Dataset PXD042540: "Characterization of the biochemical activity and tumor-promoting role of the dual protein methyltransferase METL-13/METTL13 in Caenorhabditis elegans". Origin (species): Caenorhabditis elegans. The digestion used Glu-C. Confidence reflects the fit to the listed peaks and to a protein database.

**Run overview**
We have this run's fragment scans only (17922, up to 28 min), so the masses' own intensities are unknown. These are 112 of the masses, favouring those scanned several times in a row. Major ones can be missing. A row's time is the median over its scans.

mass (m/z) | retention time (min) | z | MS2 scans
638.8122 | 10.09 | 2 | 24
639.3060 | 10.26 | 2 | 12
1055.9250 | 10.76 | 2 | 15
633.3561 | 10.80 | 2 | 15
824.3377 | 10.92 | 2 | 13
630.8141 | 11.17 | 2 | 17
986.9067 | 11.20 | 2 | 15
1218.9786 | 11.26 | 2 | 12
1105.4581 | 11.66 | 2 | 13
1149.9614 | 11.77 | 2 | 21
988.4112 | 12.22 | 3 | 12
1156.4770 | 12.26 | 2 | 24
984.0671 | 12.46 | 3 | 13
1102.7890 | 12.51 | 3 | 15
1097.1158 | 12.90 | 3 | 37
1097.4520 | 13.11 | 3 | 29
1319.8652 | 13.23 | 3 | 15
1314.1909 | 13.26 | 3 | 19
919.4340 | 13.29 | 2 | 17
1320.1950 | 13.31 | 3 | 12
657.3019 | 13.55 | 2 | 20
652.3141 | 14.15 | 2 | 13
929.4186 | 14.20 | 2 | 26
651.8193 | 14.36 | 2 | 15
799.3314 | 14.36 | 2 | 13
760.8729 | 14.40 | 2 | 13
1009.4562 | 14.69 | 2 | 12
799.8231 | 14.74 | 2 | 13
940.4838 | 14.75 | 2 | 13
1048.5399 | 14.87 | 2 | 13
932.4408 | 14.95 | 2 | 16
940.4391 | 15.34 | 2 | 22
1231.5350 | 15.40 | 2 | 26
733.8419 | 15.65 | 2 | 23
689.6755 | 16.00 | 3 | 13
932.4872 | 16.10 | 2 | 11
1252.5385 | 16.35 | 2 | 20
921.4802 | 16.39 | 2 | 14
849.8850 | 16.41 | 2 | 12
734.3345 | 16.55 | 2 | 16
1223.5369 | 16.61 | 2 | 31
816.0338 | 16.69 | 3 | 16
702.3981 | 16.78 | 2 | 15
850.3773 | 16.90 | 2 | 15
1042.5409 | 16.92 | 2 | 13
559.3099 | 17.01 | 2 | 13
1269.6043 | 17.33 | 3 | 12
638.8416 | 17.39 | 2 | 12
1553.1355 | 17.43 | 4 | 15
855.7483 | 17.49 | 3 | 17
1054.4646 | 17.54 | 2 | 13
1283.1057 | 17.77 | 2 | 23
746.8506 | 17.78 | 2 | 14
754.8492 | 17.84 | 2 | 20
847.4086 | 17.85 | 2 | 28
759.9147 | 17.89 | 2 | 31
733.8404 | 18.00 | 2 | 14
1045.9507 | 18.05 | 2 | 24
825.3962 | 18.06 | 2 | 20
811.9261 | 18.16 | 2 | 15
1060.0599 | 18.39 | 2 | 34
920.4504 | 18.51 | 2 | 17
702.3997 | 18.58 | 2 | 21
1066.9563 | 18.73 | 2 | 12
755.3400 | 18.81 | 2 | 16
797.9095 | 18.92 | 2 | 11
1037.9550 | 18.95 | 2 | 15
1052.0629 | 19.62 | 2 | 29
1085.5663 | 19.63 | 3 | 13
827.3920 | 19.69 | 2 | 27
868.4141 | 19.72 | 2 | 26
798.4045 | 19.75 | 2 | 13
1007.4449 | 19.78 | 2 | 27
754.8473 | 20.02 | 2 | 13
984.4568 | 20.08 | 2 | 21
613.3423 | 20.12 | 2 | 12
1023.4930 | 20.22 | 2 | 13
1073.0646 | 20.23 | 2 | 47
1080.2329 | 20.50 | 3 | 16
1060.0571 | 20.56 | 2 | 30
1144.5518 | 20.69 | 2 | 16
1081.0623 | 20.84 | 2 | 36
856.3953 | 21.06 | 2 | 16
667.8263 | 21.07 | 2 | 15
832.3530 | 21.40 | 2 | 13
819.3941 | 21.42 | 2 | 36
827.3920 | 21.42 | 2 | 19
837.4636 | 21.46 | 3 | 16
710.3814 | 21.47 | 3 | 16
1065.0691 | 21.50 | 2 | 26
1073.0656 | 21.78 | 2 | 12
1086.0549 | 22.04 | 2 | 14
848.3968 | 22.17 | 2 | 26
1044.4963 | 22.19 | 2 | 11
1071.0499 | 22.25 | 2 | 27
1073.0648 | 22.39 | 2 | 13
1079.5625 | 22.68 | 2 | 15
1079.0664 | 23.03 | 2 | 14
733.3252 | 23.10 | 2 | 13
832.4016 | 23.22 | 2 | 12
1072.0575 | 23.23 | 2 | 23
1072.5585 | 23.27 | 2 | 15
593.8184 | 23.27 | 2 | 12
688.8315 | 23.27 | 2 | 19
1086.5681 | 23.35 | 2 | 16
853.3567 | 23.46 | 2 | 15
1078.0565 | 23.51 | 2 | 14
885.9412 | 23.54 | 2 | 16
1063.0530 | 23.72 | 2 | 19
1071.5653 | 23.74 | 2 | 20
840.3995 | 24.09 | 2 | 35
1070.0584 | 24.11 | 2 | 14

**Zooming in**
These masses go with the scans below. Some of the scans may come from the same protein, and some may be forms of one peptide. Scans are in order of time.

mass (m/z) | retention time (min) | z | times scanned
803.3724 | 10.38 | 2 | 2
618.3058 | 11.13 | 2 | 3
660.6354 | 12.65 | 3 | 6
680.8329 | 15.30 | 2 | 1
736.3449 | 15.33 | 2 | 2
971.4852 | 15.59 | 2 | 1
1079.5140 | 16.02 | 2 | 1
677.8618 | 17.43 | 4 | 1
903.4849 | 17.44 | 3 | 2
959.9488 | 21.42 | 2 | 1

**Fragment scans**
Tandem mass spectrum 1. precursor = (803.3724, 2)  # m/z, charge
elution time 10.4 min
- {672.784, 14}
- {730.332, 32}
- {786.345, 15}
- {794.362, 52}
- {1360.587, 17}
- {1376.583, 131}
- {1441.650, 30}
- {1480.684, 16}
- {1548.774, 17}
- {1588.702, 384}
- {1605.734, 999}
Identified fragments: 1360.587 is b12 | 730.332 is b13^2 +V | 1441.650 is b13-H2O | 794.362 is p-H2O^2 | 1605.734 is p
Match: QTPNVSTHHDENVQ - toss-up, 60%

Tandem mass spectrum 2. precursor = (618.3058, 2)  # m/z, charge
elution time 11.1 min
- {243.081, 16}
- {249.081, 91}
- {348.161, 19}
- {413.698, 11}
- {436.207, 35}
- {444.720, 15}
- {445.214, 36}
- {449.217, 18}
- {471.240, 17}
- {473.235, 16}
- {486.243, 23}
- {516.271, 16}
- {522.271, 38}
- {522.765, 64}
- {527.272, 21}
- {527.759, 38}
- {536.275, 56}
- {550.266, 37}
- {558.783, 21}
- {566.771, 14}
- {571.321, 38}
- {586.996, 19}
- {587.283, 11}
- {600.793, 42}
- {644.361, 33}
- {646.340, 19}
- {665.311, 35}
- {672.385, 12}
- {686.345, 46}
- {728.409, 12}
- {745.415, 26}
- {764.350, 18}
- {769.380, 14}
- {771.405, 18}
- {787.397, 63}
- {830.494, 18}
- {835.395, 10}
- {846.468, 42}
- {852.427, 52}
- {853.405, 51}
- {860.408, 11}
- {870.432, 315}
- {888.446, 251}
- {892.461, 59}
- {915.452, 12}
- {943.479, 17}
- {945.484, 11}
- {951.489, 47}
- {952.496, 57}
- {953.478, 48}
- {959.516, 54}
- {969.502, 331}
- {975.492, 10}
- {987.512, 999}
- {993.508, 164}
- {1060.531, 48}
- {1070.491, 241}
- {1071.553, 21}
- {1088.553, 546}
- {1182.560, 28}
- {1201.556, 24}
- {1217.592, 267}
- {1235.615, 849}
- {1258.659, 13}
Identified fragments: 449.217 is y4 | 550.266 is y5 +T | 665.311 is y6 +D | 892.461 is y8 +KV | 993.508 is y9 +T | 571.321 is b5 | 686.345 is b6 +D | 787.397 is b7 +T | 888.446 is b8 +T | 444.720 is b8^2 | 987.512 is b9 +V | 1088.553 is b10 +T | 975.492 is y9-H2O | 769.380 is b7-H2O | 870.432 is b8-H2O | 436.207 is b8-NH3^2 | 969.502 is b9-H2O | 1071.553 is b10-NH3 | 536.275 is b10-NH3^2 | 959.516 is a9 | 1235.615 is p
Match: NQTKVDTTVTE - near certain, 99%

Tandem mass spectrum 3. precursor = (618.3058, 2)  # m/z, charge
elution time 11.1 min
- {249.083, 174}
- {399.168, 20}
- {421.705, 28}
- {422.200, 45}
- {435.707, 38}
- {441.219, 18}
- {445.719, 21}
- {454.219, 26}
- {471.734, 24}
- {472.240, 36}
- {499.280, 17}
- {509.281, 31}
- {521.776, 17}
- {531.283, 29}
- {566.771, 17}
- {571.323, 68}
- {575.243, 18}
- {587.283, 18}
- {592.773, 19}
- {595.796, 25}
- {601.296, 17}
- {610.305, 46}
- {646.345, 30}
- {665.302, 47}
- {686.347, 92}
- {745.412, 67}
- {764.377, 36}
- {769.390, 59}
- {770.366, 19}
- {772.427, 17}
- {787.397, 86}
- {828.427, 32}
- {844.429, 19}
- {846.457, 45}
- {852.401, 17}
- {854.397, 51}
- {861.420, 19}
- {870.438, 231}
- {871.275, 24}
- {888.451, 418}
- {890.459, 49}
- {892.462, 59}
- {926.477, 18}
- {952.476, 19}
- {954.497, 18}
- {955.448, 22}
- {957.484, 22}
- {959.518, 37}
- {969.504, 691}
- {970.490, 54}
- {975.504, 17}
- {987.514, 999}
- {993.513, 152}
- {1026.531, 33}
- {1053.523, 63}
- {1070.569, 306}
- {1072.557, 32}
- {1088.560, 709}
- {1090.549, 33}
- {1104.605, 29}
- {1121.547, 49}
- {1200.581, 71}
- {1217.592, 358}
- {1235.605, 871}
Same precursor as scan 2 and at about the same time. Recurring here: that scan's b6, b7, b8, b9, b10, y6, y8 and y9.
Identified fragments: 665.302 is y6 | 764.377 is y7 +V | 892.462 is y8 +K | 993.513 is y9 +T | 571.323 is b5 | 686.347 is b6 +D | 787.397 is b7 +T | 888.451 is b8 +T | 987.514 is b9 +V | 1088.560 is b10 +T | 975.504 is y9-H2O | 769.390 is b7-H2O | 770.366 is b7-NH3 | 870.438 is b8-H2O | 969.504 is b9-H2O | 970.490 is b9-NH3 | 959.518 is a9
Match: NQTKVDTTVTE - near certain, 99%

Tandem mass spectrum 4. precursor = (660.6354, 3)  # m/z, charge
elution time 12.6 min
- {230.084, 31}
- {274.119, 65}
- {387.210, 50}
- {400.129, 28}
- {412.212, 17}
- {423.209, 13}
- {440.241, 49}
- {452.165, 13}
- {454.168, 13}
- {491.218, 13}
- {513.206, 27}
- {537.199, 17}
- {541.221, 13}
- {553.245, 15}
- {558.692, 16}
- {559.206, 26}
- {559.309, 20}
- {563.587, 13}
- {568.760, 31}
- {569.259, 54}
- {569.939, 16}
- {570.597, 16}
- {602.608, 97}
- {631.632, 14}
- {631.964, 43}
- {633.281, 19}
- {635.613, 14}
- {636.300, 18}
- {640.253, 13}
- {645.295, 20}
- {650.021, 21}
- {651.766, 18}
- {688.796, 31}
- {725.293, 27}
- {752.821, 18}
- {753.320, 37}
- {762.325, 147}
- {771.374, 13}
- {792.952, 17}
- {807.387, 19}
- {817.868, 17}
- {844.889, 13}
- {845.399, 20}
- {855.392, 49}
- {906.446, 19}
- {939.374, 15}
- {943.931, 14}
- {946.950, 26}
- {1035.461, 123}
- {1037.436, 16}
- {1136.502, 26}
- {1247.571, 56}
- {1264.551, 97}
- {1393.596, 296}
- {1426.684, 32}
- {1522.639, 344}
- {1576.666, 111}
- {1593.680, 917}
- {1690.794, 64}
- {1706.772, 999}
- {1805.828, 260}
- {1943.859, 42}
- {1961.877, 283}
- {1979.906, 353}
Identified fragments: 537.199 is y4 | 725.293 is y6 +ST | 1035.461 is y9 +PNV | 1136.502 is y10 +T | 568.760 is y10^2 | 1264.551 is y11 +Q | 1393.596 is y12 +E | 1522.639 is y13 +E | 1593.680 is y14 +A | 1706.772 is y15 +L | 1805.828 is y16 +V | 946.950 is y17^2 +S | 631.632 is y17^3 | 688.796 is y12-NH3^2 | 752.821 is y13-H2O^2 | 753.320 is y13-NH3^2 | 1576.666 is y14-NH3 | 844.889 is y15-H2O^2 | 1426.684 is b14-NH3 | 1979.906 is p
Match: SSVLAEEQTPNVSTHHDE - near certain, 99%

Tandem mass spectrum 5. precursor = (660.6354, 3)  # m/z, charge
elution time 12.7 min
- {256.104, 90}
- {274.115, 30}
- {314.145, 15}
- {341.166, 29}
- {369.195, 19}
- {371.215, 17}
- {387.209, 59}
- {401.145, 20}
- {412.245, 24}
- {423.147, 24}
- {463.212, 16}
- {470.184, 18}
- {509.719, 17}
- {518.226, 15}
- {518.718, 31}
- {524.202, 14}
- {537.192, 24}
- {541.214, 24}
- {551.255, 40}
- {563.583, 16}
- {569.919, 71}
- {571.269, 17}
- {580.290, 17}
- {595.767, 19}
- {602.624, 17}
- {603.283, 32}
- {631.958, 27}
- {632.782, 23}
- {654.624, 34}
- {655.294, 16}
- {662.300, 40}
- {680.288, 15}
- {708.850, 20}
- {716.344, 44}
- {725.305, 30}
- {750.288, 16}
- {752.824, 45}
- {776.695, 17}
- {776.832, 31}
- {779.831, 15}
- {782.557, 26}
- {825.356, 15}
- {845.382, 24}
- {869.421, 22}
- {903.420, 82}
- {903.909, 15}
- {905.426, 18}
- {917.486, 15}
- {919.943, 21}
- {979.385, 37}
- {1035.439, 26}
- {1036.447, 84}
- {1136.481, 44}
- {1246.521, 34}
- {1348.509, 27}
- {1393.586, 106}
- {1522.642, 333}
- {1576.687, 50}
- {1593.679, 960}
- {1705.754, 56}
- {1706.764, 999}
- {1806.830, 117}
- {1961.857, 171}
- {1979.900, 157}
The same precursor as scan 4 and at about the same time. Recurring here: scan 4's y9, y10, y12, y13, y14 and y15.
Identified fragments: 1035.439 is y9 | 518.226 is y9^2 | 1136.481 is y10 +T | 632.782 is y11^2 +Q | 1393.586 is y12 +E | 1522.642 is y13 +E | 1593.679 is y14 +A | 1706.764 is y15 +L | 903.420 is y16^2 +V | 716.344 is b7 | 509.719 is y9-NH3^2 | 752.824 is y13-H2O^2 | 845.382 is y15-NH3^2 | 654.624 is p-H2O^3 | 1979.900 is p
Match: SSVLAEEQTPNVSTHHDE - very likely, 90%

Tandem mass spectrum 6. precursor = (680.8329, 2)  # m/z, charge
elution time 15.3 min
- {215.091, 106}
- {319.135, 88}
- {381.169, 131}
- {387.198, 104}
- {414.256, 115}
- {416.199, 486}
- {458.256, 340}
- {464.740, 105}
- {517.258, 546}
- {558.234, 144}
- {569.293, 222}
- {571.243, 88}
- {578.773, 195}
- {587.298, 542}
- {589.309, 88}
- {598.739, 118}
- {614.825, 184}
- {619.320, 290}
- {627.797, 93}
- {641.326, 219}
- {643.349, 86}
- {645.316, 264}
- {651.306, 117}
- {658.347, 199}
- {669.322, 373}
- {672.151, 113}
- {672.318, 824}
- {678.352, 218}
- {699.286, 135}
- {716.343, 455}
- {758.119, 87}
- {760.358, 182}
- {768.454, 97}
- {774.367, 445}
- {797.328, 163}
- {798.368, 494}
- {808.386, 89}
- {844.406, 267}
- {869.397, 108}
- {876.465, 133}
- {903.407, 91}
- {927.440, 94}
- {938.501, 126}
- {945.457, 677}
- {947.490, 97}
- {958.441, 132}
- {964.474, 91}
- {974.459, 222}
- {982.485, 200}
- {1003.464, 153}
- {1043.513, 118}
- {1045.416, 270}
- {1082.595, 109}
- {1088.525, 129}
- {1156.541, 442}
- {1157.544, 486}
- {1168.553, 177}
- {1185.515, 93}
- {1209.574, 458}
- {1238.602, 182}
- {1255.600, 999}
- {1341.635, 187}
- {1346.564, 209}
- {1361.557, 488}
Against scan 4, the neutral mass is about 619.23 Da lighter. Shifted by that mass: that scan's y10 to 517.258 (y5 here), y11 to 645.316 (y6 here), y12 to 774.367 (y7 here), y13 to 903.407 (y8 here), y14 to 974.459 (y9 here).
Identified fragments: 517.258 is y5 | 645.316 is y6 +Q | 774.367 is y7 +E | 903.407 is y8 +E | 974.459 is y9 +A | 458.256 is b5 | 587.298 is b6 +E | 716.343 is b7 +E | 844.406 is b8 +Q | 945.457 is b9 +T | 1156.541 is b11 +PN | 1255.600 is b12 +V | 569.293 is b6-H2O | 927.440 is b9-H2O | 1238.602 is b12-NH3 | 672.318 is p-NH3^2 | 1157.544 is b11 isotope
Match: SSVLAEEQTPNVS - near certain, 99%

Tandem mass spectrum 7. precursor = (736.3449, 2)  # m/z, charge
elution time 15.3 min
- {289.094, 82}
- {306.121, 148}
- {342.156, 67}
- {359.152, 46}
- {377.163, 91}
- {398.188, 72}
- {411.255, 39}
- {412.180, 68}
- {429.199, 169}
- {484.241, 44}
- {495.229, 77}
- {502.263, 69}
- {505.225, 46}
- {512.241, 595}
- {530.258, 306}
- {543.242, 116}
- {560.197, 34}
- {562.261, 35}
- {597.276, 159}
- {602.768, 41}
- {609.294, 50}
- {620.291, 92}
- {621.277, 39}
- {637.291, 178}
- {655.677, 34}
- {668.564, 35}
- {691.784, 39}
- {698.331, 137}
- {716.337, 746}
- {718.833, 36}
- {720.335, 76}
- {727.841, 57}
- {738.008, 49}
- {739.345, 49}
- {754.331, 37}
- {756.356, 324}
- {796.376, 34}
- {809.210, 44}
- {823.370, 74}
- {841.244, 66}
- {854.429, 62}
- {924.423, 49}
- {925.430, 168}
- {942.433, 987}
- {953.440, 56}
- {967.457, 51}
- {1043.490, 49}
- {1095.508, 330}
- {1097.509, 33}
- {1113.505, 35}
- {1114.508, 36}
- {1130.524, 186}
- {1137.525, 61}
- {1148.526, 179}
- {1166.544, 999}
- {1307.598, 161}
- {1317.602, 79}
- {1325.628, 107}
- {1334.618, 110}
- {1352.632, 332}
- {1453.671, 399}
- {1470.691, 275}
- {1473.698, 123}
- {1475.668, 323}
Identified fragments: 716.337 is y6 | 942.433 is y8 +PE | 1043.490 is y9 +T | 1130.524 is y10 +S | 530.258 is b5 | 756.356 is b7 +PE | 967.457 is b9 +PN | 1095.508 is b10 +Q | 1166.544 is b11 +A | 1352.632 is b12 +W | 698.331 is y6-H2O | 924.423 is y8-H2O | 1113.505 is y10-NH3 | 412.180 is b4-NH3 | 512.241 is b5-H2O | 609.294 is b6-H2O | 1148.526 is b11-H2O | 1334.618 is b12-H2O | 502.263 is a5 | 727.841 is p-NH3^2 | 597.276 is int(PNQAW) | 1114.508 is y10-NH3 isotope
Match: NVQSTPEPNQAWT - near certain, 99%

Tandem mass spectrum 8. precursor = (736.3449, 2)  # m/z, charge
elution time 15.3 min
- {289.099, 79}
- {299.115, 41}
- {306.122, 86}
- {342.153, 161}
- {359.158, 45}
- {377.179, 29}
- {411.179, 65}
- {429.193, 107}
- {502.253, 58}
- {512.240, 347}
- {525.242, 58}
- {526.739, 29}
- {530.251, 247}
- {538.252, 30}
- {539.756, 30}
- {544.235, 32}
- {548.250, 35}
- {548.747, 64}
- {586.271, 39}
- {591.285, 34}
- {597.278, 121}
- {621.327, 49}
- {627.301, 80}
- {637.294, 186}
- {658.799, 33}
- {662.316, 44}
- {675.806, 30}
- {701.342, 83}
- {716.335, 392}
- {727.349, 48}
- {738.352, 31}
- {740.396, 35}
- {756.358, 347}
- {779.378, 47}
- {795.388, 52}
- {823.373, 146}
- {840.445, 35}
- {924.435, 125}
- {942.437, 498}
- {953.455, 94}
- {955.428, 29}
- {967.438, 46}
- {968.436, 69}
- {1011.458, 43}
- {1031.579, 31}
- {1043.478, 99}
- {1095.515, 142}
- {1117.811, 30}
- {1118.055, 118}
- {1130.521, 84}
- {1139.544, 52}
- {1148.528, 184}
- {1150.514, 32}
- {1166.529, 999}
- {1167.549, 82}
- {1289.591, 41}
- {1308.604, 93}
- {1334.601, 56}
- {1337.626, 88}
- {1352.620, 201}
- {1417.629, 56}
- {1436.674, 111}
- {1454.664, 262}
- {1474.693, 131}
Same precursor as scan 7 and at about the same time. The peaks in common include scan 7's b9, b10, b11, b12, y6, y8, y9 and y10.
Identified fragments: 377.179 is y3 +AWT | 716.335 is y6 +PNQ | 942.437 is y8 +PE | 1043.478 is y9 +T | 1130.521 is y10 +S | 530.251 is b5 | 627.301 is b6 +P | 756.358 is b7 +E | 967.438 is b9 +PN | 1095.515 is b10 +Q | 1166.529 is b11 +A | 1352.620 is b12 +W | 924.435 is y8-H2O | 512.240 is b5-H2O | 738.352 is b7-H2O | 1148.528 is b11-H2O | 1334.601 is b12-H2O | 727.349 is p-H2O^2 | 597.278 is int(PNQAW) | 637.294 is int(PEPNQA)
Match: NVQSTPEPNQAWT - near certain, 99%

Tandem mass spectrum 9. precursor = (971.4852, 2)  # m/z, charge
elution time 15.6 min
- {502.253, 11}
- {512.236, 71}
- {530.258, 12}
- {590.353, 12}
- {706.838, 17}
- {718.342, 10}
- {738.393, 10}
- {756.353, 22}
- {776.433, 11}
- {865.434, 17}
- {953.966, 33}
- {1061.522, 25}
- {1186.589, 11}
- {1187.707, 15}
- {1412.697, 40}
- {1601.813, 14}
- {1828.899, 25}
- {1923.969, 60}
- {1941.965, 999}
Identified fragments: 590.353 is y5 | 776.433 is y6 +W | 530.258 is b5 | 756.353 is b7 +PE | 1941.965 is p
Match: NVQSTPEPNQAWTTQLK - very likely, 90%

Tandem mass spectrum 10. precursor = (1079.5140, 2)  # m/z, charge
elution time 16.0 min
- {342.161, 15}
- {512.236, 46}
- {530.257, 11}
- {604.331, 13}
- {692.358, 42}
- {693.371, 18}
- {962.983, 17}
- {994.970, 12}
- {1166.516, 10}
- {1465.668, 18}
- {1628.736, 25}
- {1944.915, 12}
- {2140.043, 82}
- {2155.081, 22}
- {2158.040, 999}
Identified fragments: 604.331 is y5 | 1944.915 is y17 | 530.257 is b5 | 2158.040 is p
Match: NVQSTPEPNQAWTTQLKTD - toss-up, 60%

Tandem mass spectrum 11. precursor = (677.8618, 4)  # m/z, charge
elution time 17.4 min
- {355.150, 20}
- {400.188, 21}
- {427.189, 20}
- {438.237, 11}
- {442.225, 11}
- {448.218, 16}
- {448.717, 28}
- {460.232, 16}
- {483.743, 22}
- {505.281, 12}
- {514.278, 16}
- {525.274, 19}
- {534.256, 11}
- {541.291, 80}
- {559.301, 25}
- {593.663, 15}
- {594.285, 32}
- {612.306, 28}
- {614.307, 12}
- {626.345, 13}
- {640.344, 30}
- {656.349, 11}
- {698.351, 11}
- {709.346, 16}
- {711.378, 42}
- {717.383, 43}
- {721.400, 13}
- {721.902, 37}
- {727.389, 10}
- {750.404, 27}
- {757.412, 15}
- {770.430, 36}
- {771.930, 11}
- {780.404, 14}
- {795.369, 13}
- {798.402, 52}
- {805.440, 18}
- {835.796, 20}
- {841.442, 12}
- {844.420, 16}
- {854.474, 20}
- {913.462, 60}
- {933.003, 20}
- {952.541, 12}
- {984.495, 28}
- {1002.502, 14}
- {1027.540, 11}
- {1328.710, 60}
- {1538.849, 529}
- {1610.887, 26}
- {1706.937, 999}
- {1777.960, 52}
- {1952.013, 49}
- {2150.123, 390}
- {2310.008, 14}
Identified fragments: 640.344 is y5 | 711.378 is y6 +A | 952.541 is y9 +VAA | 1328.710 is y13 | 721.400 is y14^2 +I | 1538.849 is y15 +P | 805.440 is y16^2 +A | 1706.937 is y17 +P | 1777.960 is y18 +A | 933.003 is y19^2 +S | 1952.013 is y20 +S | 2150.123 is y22 +PT | 717.383 is y22^3 | 750.404 is y23^3 +V | 841.442 is y26^3 +TAT | 460.232 is b5 | 559.301 is b6 +V | 656.349 is b7 +P | 757.412 is b8 +T | 844.420 is b9 +S | 1002.502 is b11 +SA | 854.474 is b27^3 | 442.225 is b5-H2O | 541.291 is b6-H2O | 913.462 is b10-H2O | 984.495 is b11-H2O
Match: SVTATVPTSSAPAPISFAAVAAAAHRKE - near certain, 99%

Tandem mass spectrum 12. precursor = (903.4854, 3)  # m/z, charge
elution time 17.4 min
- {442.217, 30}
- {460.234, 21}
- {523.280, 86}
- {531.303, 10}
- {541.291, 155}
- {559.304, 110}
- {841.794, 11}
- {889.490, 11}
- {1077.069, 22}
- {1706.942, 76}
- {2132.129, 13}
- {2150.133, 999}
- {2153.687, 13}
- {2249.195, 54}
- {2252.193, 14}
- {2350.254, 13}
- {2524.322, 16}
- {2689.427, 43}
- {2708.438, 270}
Same neutral mass as scan 11, in a different charge state and at about the same time. Recurring here: that scan's b5, b6, y17 and y22.
Identified fragments: 1706.942 is y17 | 889.490 is y18^2 +A | 2150.133 is y22 | 2249.195 is y23 +V | 2350.254 is y24 +T | 460.234 is b5 | 559.304 is b6 +V | 2132.129 is y22-H2O | 541.291 is b6-H2O | 2708.438 is p
Match: SVTATVPTSSAPAPISFAAVAAAAHRKE - toss-up, 60%

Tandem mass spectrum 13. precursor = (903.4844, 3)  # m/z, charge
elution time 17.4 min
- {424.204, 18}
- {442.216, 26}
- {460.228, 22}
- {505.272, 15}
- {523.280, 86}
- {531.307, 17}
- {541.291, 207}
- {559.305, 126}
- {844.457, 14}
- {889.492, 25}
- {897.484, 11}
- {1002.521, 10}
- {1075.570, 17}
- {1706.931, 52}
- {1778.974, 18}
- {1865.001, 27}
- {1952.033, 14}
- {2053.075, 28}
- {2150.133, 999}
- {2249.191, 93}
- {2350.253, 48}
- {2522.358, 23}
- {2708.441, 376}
The same neutral mass as scan 11, in a different charge state and at about the same time. Recurring here: scan 11's b6, b11, y17, y20 and y22.
Identified fragments: 1706.931 is y17 | 889.492 is y18^2 +A | 1865.001 is y19 +S | 1952.033 is y20 +S | 2053.075 is y21 +T | 2150.133 is y22 +P | 1075.570 is y22^2 | 2249.191 is y23 +V | 2350.253 is y24 +T | 2522.358 is y26 +TA | 559.305 is b6 | 1002.521 is b11 | 541.291 is b6-H2O | 897.484 is p-H2O^3 | 2708.441 is p
Match: SVTATVPTSSAPAPISFAAVAAAAHRKE - very likely, 90%

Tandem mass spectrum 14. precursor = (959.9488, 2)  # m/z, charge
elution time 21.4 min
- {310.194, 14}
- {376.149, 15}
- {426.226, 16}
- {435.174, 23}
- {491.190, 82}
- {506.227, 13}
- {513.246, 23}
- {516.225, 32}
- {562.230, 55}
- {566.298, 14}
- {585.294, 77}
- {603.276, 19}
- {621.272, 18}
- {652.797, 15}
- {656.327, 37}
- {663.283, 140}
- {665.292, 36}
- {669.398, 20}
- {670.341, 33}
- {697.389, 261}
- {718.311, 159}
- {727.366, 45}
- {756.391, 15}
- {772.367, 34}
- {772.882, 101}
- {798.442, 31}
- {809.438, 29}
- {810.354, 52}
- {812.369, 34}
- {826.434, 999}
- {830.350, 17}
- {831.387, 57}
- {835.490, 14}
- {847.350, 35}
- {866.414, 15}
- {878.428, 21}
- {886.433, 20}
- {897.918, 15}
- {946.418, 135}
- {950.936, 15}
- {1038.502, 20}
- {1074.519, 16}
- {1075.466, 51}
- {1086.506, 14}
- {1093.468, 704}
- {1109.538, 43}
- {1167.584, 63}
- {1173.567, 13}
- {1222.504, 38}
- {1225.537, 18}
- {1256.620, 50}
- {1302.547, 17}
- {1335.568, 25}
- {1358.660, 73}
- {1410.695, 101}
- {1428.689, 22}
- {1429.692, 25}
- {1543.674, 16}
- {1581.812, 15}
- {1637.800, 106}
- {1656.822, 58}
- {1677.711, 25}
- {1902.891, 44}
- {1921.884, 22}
Identified fragments: 491.190 is y4 | 562.230 is y5 +A | 663.283 is y6 +T | 810.354 is y7 +F | 1093.468 is y10 +PDA | 1222.504 is y11 +E | 697.389 is b8 | 826.434 is b9 +E | 1038.502 is b11 +PD | 1109.538 is b12 +A | 1256.620 is b13 +F | 1428.689 is b15 +TA | 1656.822 is b17 +DL | 1075.466 is y10-H2O | 566.298 is b7-H2O | 1410.695 is b15-H2O | 950.936 is p-H2O^2 | 603.276 is int(PDAFTA) | 1429.692 is b15 isotope
Match: AVAPSSALEPDAFTADLDE - very likely, 90%

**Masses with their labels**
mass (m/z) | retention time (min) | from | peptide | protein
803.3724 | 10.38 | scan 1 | QTPNVSTHHDENVQ (uncertain) | pqn-59, if the peptide is right
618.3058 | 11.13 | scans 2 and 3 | NQTKVDTTVTE | pqn-59
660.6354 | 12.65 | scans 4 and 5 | SSVLAEEQTPNVSTHHDE | pqn-59
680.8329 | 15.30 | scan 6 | SSVLAEEQTPNVS | pqn-59
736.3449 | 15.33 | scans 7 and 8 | NVQSTPEPNQAWT | pqn-59
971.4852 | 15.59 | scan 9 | NVQSTPEPNQAWTTQLK | pqn-59
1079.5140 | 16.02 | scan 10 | NVQSTPEPNQAWTTQLKTD (uncertain) | pqn-59, if the peptide is right
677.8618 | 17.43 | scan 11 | SVTATVPTSSAPAPISFAAVAAAAHRKE | pqn-59
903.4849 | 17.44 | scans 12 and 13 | SVTATVPTSSAPAPISFAAVAAAAHRKE | pqn-59
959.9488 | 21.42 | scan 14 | AVAPSSALEPDAFTADLDE | pqn-59

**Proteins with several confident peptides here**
- Scans 2, 3, 4, 5, 6, 7, 8, 9, 11, 13 and 14: 7 peptides of Prion-like (glutamine/asparagine-rich) domain bearing protein pqn-59 (pqn-59, O61708). These scans cover residues 170-199, 207-234 and 296-330 of its 712 residues. Scans 1, 10 and 12 may belong here too.